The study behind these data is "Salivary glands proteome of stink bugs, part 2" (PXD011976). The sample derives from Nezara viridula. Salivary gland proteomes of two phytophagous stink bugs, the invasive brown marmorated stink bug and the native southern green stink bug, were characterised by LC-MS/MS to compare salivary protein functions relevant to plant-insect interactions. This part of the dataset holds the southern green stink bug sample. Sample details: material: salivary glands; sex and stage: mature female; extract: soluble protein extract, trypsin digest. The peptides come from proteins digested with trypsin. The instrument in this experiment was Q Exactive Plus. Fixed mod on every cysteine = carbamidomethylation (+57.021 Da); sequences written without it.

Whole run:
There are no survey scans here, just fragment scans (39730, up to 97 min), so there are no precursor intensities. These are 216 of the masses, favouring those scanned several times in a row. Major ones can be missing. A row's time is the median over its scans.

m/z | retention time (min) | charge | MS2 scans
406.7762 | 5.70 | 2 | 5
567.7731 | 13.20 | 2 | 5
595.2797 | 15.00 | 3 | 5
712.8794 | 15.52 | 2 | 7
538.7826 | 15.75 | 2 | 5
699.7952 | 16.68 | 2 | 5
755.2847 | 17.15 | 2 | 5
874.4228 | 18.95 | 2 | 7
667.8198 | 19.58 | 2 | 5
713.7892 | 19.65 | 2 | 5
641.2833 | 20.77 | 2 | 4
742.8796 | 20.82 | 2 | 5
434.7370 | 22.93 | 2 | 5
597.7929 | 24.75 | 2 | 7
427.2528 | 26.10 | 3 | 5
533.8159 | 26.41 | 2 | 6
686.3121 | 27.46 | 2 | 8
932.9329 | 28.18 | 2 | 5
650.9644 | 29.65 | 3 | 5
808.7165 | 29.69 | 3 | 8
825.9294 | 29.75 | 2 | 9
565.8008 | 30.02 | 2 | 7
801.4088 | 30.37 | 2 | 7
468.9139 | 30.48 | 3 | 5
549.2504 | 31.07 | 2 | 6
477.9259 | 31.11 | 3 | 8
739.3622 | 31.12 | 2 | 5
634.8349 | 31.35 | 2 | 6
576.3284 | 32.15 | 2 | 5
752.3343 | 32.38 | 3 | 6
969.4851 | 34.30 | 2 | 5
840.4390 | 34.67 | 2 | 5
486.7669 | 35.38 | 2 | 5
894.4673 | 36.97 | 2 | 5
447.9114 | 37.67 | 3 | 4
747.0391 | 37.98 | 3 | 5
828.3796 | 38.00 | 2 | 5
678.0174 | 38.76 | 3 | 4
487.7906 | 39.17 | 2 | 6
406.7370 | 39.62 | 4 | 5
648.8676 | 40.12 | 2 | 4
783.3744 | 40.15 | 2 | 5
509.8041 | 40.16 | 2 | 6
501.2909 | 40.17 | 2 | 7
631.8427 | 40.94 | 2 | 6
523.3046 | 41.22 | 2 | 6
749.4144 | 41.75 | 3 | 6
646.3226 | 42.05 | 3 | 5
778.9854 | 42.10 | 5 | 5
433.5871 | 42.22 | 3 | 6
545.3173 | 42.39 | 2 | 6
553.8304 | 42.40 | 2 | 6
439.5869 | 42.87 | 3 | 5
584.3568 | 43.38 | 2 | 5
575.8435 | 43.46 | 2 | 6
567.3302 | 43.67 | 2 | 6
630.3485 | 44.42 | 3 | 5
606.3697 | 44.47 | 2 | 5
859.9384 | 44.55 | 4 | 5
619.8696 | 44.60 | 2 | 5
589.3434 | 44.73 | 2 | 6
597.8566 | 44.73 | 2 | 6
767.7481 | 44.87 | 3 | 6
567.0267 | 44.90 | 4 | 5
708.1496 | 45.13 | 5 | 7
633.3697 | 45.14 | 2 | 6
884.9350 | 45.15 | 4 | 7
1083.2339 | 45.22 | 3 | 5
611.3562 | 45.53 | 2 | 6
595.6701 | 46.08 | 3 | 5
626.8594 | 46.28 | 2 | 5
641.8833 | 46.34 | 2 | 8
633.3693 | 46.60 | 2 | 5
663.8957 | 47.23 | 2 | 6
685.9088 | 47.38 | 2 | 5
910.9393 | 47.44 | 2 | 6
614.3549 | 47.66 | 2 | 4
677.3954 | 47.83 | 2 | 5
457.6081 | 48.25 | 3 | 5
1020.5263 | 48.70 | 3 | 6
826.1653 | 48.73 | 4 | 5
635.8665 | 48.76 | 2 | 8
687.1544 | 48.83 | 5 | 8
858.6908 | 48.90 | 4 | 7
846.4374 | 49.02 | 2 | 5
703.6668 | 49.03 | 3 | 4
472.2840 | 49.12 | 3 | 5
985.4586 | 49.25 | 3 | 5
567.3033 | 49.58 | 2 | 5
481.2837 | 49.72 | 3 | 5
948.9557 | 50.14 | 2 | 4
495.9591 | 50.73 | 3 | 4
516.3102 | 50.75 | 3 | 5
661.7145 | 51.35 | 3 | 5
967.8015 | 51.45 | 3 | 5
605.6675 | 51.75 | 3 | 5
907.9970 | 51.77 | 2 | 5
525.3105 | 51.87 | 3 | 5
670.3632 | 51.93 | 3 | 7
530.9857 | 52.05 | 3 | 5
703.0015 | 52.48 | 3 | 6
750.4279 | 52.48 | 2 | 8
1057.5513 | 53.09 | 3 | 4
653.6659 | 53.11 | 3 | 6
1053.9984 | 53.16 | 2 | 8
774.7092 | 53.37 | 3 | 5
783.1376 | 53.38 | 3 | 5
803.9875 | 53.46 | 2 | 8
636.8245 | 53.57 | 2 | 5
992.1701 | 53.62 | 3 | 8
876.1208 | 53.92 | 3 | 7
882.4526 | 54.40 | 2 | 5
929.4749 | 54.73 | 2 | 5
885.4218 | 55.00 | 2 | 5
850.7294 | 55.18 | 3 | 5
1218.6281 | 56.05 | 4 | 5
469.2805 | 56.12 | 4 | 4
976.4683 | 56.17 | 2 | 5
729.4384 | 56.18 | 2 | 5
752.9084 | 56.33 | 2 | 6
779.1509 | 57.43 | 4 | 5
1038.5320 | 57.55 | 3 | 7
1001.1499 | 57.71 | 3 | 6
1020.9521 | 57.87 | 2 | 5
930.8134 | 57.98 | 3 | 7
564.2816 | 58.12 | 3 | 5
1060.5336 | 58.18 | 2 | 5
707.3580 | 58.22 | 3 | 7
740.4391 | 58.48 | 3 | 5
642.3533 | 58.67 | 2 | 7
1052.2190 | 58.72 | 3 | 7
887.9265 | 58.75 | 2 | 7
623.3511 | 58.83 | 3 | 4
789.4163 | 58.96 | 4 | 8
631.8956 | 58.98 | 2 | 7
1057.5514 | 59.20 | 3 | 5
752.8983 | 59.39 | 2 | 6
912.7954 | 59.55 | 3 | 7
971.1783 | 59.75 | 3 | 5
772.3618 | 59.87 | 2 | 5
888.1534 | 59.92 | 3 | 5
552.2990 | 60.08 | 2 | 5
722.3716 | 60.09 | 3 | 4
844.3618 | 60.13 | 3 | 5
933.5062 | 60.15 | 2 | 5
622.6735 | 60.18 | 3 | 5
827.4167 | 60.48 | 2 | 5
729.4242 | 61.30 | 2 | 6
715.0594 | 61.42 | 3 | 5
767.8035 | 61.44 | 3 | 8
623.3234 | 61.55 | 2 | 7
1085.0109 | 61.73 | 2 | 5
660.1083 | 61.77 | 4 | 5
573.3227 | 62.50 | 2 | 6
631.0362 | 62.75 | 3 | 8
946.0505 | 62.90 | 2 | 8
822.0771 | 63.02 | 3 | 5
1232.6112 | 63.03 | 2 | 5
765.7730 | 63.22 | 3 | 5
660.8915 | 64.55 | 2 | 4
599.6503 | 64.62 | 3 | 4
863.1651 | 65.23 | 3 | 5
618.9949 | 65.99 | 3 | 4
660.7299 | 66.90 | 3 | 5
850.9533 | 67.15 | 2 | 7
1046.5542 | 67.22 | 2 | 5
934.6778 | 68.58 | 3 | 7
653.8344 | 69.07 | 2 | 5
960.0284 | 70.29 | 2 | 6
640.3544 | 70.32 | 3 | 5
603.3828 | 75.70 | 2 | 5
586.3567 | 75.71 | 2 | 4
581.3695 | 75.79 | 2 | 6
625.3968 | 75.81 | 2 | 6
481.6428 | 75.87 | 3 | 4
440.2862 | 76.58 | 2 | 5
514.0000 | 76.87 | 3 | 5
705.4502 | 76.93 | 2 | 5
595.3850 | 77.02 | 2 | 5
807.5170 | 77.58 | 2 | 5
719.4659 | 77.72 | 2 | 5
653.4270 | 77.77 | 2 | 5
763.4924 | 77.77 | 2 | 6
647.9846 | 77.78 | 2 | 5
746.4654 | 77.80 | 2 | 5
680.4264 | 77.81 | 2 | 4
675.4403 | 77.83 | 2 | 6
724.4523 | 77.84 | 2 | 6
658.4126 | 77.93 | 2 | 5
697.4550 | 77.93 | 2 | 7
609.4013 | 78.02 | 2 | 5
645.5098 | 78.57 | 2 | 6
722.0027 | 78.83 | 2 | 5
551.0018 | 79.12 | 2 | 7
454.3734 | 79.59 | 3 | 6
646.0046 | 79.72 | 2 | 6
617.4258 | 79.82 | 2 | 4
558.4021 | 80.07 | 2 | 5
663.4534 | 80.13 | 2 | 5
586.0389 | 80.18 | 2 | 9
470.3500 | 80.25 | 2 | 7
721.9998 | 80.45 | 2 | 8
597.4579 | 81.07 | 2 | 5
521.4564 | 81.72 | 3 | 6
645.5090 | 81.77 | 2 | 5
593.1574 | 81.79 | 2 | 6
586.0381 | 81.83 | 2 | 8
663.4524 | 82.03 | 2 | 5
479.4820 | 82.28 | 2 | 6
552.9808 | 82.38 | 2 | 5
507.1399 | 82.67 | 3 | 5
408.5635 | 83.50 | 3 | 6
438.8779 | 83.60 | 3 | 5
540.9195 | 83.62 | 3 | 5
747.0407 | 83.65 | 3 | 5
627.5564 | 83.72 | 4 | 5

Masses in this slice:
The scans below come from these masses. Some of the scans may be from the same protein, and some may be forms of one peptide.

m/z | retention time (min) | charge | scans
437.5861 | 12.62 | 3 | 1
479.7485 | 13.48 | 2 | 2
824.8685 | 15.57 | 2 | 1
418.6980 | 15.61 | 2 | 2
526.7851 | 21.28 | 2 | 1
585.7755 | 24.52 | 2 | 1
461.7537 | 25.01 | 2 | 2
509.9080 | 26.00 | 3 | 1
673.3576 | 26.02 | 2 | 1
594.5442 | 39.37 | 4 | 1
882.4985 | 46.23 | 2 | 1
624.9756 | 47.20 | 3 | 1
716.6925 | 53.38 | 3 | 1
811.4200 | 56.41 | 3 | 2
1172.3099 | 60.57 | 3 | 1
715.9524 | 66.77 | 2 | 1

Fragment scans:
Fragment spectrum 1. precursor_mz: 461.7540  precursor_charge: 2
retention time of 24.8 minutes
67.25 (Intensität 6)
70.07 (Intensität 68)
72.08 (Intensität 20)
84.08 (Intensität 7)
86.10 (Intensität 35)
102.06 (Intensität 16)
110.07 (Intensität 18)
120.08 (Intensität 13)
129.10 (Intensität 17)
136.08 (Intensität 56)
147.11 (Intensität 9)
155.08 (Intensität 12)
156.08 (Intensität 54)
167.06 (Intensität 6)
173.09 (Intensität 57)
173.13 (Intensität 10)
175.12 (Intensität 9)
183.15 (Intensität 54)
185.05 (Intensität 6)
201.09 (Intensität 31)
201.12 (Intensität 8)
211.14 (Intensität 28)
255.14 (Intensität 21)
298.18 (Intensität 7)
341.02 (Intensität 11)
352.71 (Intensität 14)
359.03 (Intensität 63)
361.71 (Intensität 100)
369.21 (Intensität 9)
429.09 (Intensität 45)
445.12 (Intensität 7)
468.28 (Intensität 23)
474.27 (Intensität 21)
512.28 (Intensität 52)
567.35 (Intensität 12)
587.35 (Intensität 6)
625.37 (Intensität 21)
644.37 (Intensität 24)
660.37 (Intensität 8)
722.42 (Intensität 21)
Matches:
#1 AEPLSAVVH (near certain, 99%)
Identified fragments: 70.07: immonium P, 72.08: immonium V, 86.10: immonium L/I, 102.06: immonium E, 110.07: immonium H, 156.08: y1, 173.09: a2, 173.13: LS-CO internal, 183.15: PL-CO internal, 201.09: b2, 201.12: LS internal, 211.14: PL internal, 255.14: y2, 298.18: PLS internal, 352.71: y7-H2O^2, 361.71: y7^2, 369.21: PLSA internal, 468.28: PLSAV internal, 512.28: y5, 567.35: PLSAVV internal, 625.37: y6, 722.42: y7

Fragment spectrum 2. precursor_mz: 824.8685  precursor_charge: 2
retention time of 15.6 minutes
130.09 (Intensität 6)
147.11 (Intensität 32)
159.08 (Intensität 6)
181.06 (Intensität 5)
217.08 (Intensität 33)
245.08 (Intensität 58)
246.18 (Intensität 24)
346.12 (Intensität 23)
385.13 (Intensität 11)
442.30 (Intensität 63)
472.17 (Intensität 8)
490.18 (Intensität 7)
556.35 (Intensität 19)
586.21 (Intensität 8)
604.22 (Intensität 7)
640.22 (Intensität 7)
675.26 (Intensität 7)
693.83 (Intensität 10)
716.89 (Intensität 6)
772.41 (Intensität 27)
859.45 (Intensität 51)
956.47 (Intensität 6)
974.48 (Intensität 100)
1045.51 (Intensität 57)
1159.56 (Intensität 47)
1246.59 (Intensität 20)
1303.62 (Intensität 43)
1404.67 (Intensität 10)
Matches:
#1 DETGSNADSSENPVVK (near certain, 99%)
Identified fragments: 130.09: y1-NH3, 147.11: y1, 159.08: TG internal, 217.08: a2, 245.08: b2, 246.18: y2, 346.12: b3, 385.13: b4-H2O, 442.30: y4, 472.17: b5-H2O, 490.18: b5, 556.35: y5, 586.21: b6-H2O, 604.22: b6, 675.26: b7, 693.83: y14-H2O^2, 772.41: y7, 859.45: y8, 956.47: y9-H2O, 974.48: y9, 1045.51: y10, 1159.56: y11, 1246.59: y12, 1303.62: y13, 1404.67: y14

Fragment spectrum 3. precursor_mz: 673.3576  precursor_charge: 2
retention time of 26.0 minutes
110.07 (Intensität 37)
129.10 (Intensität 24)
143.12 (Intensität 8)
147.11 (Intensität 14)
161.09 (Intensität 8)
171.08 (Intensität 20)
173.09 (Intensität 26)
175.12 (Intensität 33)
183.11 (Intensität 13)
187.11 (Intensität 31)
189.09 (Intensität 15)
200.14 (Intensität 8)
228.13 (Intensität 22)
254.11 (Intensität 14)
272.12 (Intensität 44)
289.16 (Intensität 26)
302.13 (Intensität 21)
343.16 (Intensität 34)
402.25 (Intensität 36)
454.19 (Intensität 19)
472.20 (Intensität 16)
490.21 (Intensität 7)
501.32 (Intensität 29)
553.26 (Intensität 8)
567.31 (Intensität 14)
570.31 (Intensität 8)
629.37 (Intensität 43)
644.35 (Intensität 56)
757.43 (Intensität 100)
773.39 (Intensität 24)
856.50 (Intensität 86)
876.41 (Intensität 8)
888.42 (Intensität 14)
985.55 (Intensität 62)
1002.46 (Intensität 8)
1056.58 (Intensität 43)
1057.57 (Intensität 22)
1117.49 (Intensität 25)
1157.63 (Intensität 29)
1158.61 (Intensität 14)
Matches:
#1 STTAEVQQVLNR (near certain, 99%)
Identified fragments: 161.09: a2, 171.08: b2-H2O, 173.09: TA internal, 175.12: y1, 189.09: b2, 200.14: VQ-CO internal, 228.13: VQ internal, 272.12: b3-H2O, 289.16: y2, 302.13: TAE internal, 343.16: b4-H2O, 402.25: y3, 472.20: b5-H2O, 490.21: b5, 501.32: y4, 570.31: y10-H2O^2, 629.37: y5, 757.43: y6, 856.50: y7, 985.55: y8, 1056.58: y9, 1157.63: y10

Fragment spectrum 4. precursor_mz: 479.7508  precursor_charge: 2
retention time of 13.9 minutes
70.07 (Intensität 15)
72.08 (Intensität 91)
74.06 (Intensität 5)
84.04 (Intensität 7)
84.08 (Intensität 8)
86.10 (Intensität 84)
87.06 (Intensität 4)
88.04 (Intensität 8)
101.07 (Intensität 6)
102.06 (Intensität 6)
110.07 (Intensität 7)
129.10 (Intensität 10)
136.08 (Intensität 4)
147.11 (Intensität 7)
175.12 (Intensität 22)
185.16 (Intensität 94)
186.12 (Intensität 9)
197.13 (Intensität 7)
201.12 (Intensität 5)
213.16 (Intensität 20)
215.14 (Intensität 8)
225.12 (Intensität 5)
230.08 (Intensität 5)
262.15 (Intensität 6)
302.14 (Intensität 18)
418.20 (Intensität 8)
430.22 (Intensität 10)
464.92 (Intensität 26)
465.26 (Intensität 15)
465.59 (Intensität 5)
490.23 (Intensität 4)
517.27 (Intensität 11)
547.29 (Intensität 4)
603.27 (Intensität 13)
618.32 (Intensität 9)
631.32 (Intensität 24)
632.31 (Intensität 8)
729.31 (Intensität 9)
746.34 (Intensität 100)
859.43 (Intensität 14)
Matches:
#1 LVNDVNER (near certain, 98%)
Identified fragments: 72.08: immonium V, 84.04: immonium E-H2O, 86.10: immonium L/I, 87.06: immonium N, 88.04: immonium D, 102.06: immonium E, 175.12: y1, 185.16: a2, 213.16: b2, 230.08: ND internal, 418.20: y3, 517.27: y4, 729.31: y6-NH3, 746.34: y6

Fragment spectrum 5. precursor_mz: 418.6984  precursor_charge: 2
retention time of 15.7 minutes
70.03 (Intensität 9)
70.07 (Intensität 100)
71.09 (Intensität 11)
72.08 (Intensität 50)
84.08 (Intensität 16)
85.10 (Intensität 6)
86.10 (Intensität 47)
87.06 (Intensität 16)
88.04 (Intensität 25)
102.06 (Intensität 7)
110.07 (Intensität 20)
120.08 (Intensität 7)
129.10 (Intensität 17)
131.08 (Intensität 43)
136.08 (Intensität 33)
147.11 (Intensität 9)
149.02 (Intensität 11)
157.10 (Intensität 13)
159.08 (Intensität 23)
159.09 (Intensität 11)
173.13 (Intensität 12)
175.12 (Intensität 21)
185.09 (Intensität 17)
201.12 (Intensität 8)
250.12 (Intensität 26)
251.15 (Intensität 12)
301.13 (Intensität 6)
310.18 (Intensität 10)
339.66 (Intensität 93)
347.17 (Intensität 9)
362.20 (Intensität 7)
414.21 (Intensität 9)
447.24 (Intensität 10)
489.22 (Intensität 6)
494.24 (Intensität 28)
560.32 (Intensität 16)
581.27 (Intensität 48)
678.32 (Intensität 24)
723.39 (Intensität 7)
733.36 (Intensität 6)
Matches:
#1 SAPSFGDR (near certain, 98%)
Identified fragments: 70.07: immonium P, 88.04: immonium D, 120.08: immonium F, 131.08: a2, 157.10: PS-CO internal, 159.08: b2, 175.12: y1, 185.09: PS internal, 339.66: y6^2, 347.17: y3, 494.24: y4, 581.27: y5, 678.32: y6

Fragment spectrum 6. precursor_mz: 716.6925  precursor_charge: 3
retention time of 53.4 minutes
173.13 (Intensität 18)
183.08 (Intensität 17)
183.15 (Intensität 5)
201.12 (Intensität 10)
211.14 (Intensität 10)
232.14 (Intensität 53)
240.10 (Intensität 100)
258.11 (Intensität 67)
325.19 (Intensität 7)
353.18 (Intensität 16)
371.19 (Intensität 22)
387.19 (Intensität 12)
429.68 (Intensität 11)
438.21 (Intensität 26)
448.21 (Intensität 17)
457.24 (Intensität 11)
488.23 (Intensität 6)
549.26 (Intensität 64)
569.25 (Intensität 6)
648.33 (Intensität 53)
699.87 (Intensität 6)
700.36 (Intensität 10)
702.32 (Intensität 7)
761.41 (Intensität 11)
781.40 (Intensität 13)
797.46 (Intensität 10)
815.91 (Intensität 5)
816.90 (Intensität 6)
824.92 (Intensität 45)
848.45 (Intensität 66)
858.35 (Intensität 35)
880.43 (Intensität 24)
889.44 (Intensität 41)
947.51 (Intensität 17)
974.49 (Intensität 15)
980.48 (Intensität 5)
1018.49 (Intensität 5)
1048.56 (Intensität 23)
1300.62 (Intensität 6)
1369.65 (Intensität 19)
Matches:
#1 (+42.01)-ASGLESYVNHTVSIVTTDGR (near certain, 99%)
Identified fragments: 173.13: TV-CO internal, 183.08: b2-H2O, 201.12: TV internal, 232.14: y2, 240.10: b3-H2O, 258.11: b3, 353.18: b4-H2O, 371.19: b4, 387.19: SGLE internal, 448.21: y4, 549.26: y5, 569.25: b6-H2O, 648.33: y6, 699.87: y13^2, 761.41: y7, 781.40: y14^2, 815.91: y15-H2O^2, 824.92: y15^2, 848.45: y8, 880.43: y16-H2O^2, 889.44: y16^2, 947.51: y9, 974.49: y18^2, 1048.56: y10, 1300.62: b12

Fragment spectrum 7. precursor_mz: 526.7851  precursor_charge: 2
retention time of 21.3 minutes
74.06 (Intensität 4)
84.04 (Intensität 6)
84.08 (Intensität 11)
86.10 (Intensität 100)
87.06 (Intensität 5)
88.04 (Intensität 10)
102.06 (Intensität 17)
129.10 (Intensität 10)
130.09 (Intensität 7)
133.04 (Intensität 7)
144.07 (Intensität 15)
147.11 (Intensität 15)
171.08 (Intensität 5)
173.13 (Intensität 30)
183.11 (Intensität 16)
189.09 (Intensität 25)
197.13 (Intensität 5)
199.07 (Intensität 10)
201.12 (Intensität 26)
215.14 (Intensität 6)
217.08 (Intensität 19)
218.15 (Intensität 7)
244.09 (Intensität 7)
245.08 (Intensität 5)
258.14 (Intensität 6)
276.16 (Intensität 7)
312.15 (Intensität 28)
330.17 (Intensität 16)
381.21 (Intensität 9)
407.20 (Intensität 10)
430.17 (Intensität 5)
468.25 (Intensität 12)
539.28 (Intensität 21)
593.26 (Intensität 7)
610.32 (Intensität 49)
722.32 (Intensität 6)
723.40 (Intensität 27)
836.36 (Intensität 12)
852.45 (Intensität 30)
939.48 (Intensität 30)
Matches:
#1 LSEIAASYAK (near certain, 99%)
Identified fragments: 84.04: immonium E-H2O, 84.08: immonium K-NH3, 86.10: immonium L/I, 102.06: immonium E, 129.10: y1-H2O, 130.09: y1-NH3, 147.11: y1, 173.13: a2, 183.11: b2-H2O, 189.09: SE-CO internal, 199.07: SE-H2O internal, 201.12: b2, 217.08: SE internal, 218.15: y2, 312.15: b3-H2O, 330.17: b3, 381.21: y3, 468.25: y4, 539.28: y5, 610.32: y6, 723.40: y7, 852.45: y8, 939.48: y9

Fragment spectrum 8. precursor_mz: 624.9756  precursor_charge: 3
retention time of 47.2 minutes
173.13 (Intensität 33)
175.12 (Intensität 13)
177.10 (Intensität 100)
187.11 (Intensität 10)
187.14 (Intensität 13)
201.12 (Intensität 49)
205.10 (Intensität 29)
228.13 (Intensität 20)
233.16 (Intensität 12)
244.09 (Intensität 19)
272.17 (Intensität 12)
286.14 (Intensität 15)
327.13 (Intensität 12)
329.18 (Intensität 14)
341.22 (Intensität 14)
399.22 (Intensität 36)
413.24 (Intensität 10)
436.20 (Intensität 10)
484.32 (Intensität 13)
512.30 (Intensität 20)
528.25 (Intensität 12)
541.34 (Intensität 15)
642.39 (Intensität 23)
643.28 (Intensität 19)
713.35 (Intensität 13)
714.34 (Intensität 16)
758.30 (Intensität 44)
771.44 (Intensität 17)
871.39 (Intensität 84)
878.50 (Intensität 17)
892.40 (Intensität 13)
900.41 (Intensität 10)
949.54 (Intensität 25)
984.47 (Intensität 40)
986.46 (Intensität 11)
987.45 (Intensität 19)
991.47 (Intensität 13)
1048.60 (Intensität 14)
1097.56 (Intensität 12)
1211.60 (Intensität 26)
Matches:
#1 GFDQTINLILDDSHER (near certain, 99%)
Identified fragments: 175.12: y1, 177.10: a2, 205.10: b2, 228.13: IN internal, 244.09: DQ internal, 329.18: TIN internal, 341.22: INL internal, 436.20: y7^2, 528.25: y4, 643.28: y5, 758.30: y6, 871.39: y7, 984.47: y8, 1097.56: y9, 1211.60: y10

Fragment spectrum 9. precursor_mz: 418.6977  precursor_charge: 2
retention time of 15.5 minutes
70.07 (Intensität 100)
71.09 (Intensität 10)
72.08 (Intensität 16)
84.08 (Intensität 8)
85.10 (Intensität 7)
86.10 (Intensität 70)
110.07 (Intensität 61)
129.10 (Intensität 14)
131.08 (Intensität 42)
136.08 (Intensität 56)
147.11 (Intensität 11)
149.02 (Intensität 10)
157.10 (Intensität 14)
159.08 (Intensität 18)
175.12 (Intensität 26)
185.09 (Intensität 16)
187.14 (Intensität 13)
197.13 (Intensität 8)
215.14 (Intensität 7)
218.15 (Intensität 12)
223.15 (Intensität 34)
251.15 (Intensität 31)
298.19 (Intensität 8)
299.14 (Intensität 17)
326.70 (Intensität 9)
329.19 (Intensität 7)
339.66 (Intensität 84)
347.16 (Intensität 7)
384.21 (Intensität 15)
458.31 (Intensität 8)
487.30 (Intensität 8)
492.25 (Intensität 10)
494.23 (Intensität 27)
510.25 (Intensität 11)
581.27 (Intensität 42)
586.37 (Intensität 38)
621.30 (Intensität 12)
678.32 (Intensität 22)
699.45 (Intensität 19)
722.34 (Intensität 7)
The same precursor as scan 5 and at about the same time. The peaks in common include scan 5's b2, y1, y4, y5, y6 and y6^2.
Matches:
#1 SAPSFGDR (near certain, 99%)
Identified fragments: 70.07: immonium P, 131.08: a2, 159.08: b2, 175.12: y1, 339.66: y6^2, 494.23: y4, 581.27: y5, 678.32: y6

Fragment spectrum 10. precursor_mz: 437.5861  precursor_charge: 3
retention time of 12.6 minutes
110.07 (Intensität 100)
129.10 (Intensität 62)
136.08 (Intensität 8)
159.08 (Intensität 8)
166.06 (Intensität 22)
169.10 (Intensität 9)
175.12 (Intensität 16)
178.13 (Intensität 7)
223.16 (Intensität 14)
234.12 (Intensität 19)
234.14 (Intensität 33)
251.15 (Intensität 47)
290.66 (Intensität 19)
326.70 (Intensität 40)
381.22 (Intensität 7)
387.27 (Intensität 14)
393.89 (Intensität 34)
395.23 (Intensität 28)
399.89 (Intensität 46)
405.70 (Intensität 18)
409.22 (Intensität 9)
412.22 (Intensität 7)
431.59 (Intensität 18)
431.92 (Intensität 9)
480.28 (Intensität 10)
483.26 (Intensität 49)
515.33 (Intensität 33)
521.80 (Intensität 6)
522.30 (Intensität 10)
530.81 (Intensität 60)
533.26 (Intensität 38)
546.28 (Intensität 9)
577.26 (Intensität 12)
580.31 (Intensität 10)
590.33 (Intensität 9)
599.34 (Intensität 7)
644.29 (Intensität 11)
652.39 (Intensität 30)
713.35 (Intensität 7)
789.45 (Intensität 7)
Matches:
#1 LHTGIHHQVLR (near certain, 99%)
Identified fragments: 110.07: immonium H, 159.08: TG internal, 175.12: y1, 223.16: a2, 251.15: b2, 326.70: y5^2, 381.22: a4, 387.27: y3, 395.23: y6^2, 399.89: y10^3, 409.22: b4, 431.59: precursor-H2O^3, 431.92: precursor-NH3^3, 480.28: y8^2, 515.33: y4, 521.80: y9-H2O^2, 522.30: b5, 530.81: y9^2, 590.33: y10-H2O^2, 599.34: y10^2, 652.39: y5, 789.45: y6
Likely interfering peptide: DAKPAPPTPSDSK, charge 3, m/z 437.56; its peaks: 234.14: y2, 412.22: b4, 483.26: b5, 533.26: y5, 580.31: b6

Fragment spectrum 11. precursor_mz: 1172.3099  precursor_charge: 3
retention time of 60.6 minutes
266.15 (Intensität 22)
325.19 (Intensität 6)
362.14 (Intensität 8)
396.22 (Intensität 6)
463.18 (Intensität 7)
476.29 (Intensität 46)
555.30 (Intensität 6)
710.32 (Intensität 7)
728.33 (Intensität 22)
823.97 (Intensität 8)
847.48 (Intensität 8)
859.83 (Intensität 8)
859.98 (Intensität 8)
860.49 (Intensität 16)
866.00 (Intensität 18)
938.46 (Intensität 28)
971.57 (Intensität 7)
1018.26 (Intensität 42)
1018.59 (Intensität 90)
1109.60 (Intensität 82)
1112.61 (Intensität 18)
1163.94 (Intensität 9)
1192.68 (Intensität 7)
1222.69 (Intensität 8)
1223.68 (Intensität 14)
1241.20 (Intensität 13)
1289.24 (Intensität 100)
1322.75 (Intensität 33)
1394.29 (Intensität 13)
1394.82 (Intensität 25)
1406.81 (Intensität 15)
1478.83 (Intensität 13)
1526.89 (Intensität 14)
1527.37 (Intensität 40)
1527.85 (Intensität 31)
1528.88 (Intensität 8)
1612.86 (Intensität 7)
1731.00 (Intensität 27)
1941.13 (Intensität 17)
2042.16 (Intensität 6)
Matches:
#1 TMETPPAPLPPPMITPLPQVALLPQHIITSGTR (very likely, 90%)
Identified fragments: 266.15: PPA internal, 325.19: PQV internal, 362.14: b3, 396.22: PQVA internal, 463.18: b4, 476.29: PPAPL internal, 555.30: y10^2, 710.32: b7-H2O, 728.33: b7, 866.00: y16^2, 938.46: b9, 1109.60: y10, 1222.69: y11, 1289.24: y24^2, 1394.29: y26^2, 1406.81: y13, 1526.89: y29^2, 1731.00: y16, 1941.13: y18, 2042.16: y19

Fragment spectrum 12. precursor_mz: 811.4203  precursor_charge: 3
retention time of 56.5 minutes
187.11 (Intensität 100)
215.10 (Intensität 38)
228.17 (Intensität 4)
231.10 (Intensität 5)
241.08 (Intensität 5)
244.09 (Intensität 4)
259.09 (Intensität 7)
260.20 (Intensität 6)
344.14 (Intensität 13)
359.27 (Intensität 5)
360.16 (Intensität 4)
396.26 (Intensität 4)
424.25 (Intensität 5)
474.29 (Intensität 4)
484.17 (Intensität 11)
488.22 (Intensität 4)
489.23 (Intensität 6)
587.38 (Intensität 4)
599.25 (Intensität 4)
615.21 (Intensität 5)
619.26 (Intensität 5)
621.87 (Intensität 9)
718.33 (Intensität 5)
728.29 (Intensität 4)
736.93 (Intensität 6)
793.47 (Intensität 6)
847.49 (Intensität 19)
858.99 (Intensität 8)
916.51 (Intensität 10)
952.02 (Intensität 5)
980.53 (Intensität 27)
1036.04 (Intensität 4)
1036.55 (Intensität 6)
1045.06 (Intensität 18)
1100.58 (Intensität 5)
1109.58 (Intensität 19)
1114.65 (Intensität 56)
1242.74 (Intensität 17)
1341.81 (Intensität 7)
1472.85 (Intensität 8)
Matches:
#1 DVEEGADMLMVKPGLPYLDVLK (near certain, 99%)
Identified fragments: 187.11: a2, 215.10: b2, 228.17: VK internal, 231.10: EE-CO internal, 241.08: EE-H2O internal, 244.09: GAD internal, 259.09: EE internal, 260.20: y2, 344.14: b3, 359.27: y3, 360.16: DML internal, 396.26: KPGL internal, 424.25: y7^2, 474.29: y4, 489.23: PYLD internal, 587.38: y5, 621.87: y11^2, 736.93: y13^2, 793.47: y14^2, 847.49: y7, 858.99: y15^2, 916.51: y16^2, 952.02: y17^2, 980.53: y18^2, 1036.04: y19-H2O^2, 1036.55: y19-NH3^2, 1045.06: y19^2, 1100.58: y20-H2O^2, 1109.58: y20^2, 1114.65: y10, 1242.74: y11, 1341.81: y12, 1472.85: y13

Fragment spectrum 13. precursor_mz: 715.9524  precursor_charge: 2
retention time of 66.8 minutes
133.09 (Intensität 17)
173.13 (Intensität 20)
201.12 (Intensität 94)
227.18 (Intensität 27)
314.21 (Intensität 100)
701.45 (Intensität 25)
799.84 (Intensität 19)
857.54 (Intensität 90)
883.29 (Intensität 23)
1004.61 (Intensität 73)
Matches:
#1 SILLFGVINTLIK (very likely, 90%)
Identified fragments: 173.13: a2, 201.12: b2, 227.18: IL internal, 314.21: b3, 701.45: y6, 857.54: y8, 1004.61: y9

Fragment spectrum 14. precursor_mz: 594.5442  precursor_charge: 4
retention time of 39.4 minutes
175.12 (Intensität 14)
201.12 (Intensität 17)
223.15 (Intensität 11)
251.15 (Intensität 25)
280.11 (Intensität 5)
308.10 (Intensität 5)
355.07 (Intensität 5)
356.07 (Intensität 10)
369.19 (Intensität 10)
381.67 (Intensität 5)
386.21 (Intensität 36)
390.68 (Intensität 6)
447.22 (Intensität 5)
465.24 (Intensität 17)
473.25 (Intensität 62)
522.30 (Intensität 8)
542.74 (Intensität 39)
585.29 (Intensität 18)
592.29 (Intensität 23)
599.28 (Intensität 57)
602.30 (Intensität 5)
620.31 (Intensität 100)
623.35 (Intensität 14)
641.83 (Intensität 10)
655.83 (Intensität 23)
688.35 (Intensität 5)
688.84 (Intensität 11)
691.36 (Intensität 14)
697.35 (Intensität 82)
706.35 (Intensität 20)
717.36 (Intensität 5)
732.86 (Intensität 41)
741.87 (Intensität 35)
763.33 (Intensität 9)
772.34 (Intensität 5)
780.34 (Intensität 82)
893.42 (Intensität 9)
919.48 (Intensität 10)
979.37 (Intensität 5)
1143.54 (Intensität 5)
Matches: unidentified

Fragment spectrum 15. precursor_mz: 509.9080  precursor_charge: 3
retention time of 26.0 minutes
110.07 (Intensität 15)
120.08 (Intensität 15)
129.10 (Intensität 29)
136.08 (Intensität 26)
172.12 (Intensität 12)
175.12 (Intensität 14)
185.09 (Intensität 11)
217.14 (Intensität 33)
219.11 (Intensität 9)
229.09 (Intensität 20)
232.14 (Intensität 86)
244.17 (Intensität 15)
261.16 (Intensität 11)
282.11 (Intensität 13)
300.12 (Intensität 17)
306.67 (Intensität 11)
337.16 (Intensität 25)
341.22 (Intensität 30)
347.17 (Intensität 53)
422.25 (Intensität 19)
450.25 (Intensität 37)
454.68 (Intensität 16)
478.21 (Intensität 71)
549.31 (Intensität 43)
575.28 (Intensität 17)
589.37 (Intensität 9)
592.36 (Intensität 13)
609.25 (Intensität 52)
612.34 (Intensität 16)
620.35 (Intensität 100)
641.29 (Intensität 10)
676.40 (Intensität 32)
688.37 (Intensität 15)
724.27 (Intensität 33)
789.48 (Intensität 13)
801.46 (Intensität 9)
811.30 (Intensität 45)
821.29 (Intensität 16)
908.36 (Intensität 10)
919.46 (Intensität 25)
Matches:
#1 AGAHIVAPSDMMDGR (near certain, 99%)
Identified fragments: 110.07: immonium H, 175.12: y1, 185.09: PS internal, 232.14: y2, 282.11: PSD-H2O internal, 300.12: PSD internal, 337.16: b4, 347.17: y3, 422.25: a5, 450.25: b5, 454.68: y8^2, 478.21: y4, 549.31: b6, 592.36: a7, 609.25: y5, 620.35: b7, 724.27: y6, 811.30: y7, 908.36: y8, 919.46: b10

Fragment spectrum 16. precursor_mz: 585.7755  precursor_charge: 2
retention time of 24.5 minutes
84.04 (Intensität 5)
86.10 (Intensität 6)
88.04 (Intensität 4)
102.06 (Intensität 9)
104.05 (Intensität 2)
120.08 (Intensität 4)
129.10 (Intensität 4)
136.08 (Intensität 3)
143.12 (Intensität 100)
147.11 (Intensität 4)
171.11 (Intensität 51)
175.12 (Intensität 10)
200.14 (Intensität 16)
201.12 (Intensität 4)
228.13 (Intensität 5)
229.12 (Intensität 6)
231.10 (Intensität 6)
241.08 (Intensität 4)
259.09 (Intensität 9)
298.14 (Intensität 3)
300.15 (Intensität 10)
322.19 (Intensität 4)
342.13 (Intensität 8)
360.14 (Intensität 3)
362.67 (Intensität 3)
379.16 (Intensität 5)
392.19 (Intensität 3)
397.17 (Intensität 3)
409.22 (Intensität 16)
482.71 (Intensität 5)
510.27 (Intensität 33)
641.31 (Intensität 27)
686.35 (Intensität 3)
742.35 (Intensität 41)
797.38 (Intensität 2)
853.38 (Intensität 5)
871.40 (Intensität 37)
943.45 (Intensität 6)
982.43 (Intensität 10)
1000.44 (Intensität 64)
Matches:
#1 AVEETMTSFR (near certain, 99%)
Identified fragments: 84.04: immonium E-H2O, 102.06: immonium E, 104.05: immonium M, 120.08: immonium F, 143.12: a2, 171.11: b2, 175.12: y1, 201.12: VE-CO internal, 229.12: VE internal, 231.10: ET internal, 241.08: EE-H2O internal, 259.09: EE internal, 300.15: b3, 322.19: y2, 342.13: EET-H2O internal, 360.14: EET internal, 362.67: y6-H2O^2, 392.19: y3-NH3, 409.22: y3, 510.27: y4, 641.31: y5, 742.35: y6, 853.38: y7-H2O, 871.40: y7, 982.43: y8-H2O, 1000.44: y8

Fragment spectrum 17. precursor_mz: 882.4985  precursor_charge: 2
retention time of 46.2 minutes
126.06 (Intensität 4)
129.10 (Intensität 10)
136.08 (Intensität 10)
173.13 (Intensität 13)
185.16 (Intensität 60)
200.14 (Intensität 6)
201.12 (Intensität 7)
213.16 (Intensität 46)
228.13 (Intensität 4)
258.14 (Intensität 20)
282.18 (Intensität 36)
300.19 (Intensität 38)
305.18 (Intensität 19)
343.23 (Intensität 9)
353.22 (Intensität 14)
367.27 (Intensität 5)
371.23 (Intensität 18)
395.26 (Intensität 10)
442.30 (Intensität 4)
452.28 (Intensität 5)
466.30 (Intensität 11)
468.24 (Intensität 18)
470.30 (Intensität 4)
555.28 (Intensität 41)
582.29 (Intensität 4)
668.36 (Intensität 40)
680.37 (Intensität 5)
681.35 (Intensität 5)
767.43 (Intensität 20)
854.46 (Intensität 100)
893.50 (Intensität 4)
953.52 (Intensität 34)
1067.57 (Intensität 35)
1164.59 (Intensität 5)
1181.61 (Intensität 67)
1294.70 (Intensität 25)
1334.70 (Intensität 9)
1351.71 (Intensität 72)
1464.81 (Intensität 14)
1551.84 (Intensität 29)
Matches:
#1 LVSLGLNNVSVLSYSAK (near certain, 99%)
Identified fragments: 129.10: y1-H2O, 136.08: immonium Y, 185.16: a2, 200.14: y2-H2O, 201.12: y2-NH3, 213.16: b2, 228.13: LN internal, 258.14: SLG internal, 282.18: b3-H2O, 300.19: b3, 305.18: y3, 371.23: SLGL internal, 395.26: b4-H2O, 442.30: a5, 452.28: b5-H2O, 468.24: y4, 470.30: b5, 555.28: y5, 668.36: y6, 767.43: y7, 854.46: y8, 893.50: b9-NH3, 953.52: y9, 1067.57: y10, 1164.59: y11-NH3, 1181.61: y11, 1294.70: y12, 1334.70: y13-NH3, 1351.71: y13, 1464.81: y14, 1551.84: y15

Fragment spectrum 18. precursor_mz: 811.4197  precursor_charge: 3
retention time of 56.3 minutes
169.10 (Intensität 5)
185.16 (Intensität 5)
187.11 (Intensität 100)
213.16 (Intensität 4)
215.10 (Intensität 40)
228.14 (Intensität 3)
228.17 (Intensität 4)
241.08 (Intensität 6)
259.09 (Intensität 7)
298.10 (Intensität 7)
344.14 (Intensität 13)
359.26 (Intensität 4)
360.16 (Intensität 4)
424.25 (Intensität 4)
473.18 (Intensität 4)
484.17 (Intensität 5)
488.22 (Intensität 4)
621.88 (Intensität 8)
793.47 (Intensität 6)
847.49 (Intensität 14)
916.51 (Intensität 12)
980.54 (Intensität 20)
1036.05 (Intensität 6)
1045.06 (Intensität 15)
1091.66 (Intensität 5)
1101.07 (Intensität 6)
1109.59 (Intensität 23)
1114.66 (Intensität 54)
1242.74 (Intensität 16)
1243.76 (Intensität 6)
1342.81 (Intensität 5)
Same precursor as scan 12 and at about the same time. Recurring here: scan 12's y10, y11, y11^2, y14^2, y16^2, y18^2, y19^2 and y20^2.
Matches:
#1 DVEEGADMLMVKPGLPYLDVLK (very likely, 90%)
Identified fragments: 185.16: VL-CO internal, 187.11: a2, 213.16: VL internal, 215.10: b2, 228.17: VK internal, 241.08: EE-H2O internal, 259.09: EE internal, 344.14: b3, 359.26: y3, 360.16: DML internal, 424.25: y7^2, 473.18: b4, 621.88: y11^2, 793.47: y14^2, 847.49: y7, 916.51: y16^2, 980.54: y18^2, 1036.05: y19-H2O^2, 1045.06: y19^2, 1101.07: y20-NH3^2, 1109.59: y20^2, 1114.66: y10, 1242.74: y11

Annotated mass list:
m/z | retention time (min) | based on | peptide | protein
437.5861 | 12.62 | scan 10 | LHTGIHHQVLR | Delta-aminolevulinic acid dehydratase (A0A9P0MTT7)
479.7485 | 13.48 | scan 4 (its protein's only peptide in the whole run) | LVNDVNER | Neuropeptide (A0A9P0HMA1) (rests on one peptide)
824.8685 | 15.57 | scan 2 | DETGSNADSSENPVVK | Delta-aminolevulinic acid dehydratase (A0A9P0MTT7)
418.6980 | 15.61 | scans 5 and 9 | SAPSFGDR | Delta-aminolevulinic acid dehydratase (A0A9P0MTT7)
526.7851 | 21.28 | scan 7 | LSEIAASYAK | Delta-aminolevulinic acid dehydratase (A0A9P0MTT7)
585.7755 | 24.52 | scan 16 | AVEETMTSFR | Delta-aminolevulinic acid dehydratase (A0A9P0MTT7)
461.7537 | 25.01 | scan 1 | AEPLSAVVH | LSM8
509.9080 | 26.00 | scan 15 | AGAHIVAPSDMMDGR | Delta-aminolevulinic acid dehydratase (A0A9P0MTT7)
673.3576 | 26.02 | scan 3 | STTAEVQQVLNR | RRM domain-containing protein (A0A9P0E9J0)
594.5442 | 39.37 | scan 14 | unassigned | -
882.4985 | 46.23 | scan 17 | LVSLGLNNVSVLSYSAK | Delta-aminolevulinic acid dehydratase (A0A9P0MTT7)
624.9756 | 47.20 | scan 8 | GFDQTINLILDDSHER | LSM8
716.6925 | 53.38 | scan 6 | (+42.01)-ASGLESYVNHTVSIVTTDGR | LSM8
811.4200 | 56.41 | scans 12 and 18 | DVEEGADMLMVKPGLPYLDVLK | Delta-aminolevulinic acid dehydratase (A0A9P0MTT7)
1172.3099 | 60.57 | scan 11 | TMETPPAPLPPPMITPLPQVALLPQHIITSGTR | RRM domain-containing protein (A0A9P0E9J0)
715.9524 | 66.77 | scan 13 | SILLFGVINTLIK | Delta-aminolevulinic acid dehydratase (A0A9P0MTT7)

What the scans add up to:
- Scans 1, 6 and 8: 3 peptides of U6 snRNA-associated Sm-like protein LSm8 (LSM8, A0A9P0E1S0). These scans cover residues 2-21, 29-44 and 88-96 of its 96 residues.
- Scans 2, 5, 7, 9, 10, 12, 13, 15, 16, 17 and 18: 9 peptides of Delta-aminolevulinic acid dehydratase (NEZAVI_LOCUS11759, A0A9P0MTT7). These scans cover residues 12-22, 80-108, 155-179, 187-203, 218-225, 245-266 and 303-312 of its 337 residues.
- Scans 3 and 11: 2 peptides of RRM domain-containing protein (NEZAVI_LOCUS4000, A0A9P0E9J0). These scans cover residues 401-445 of its 636 residues.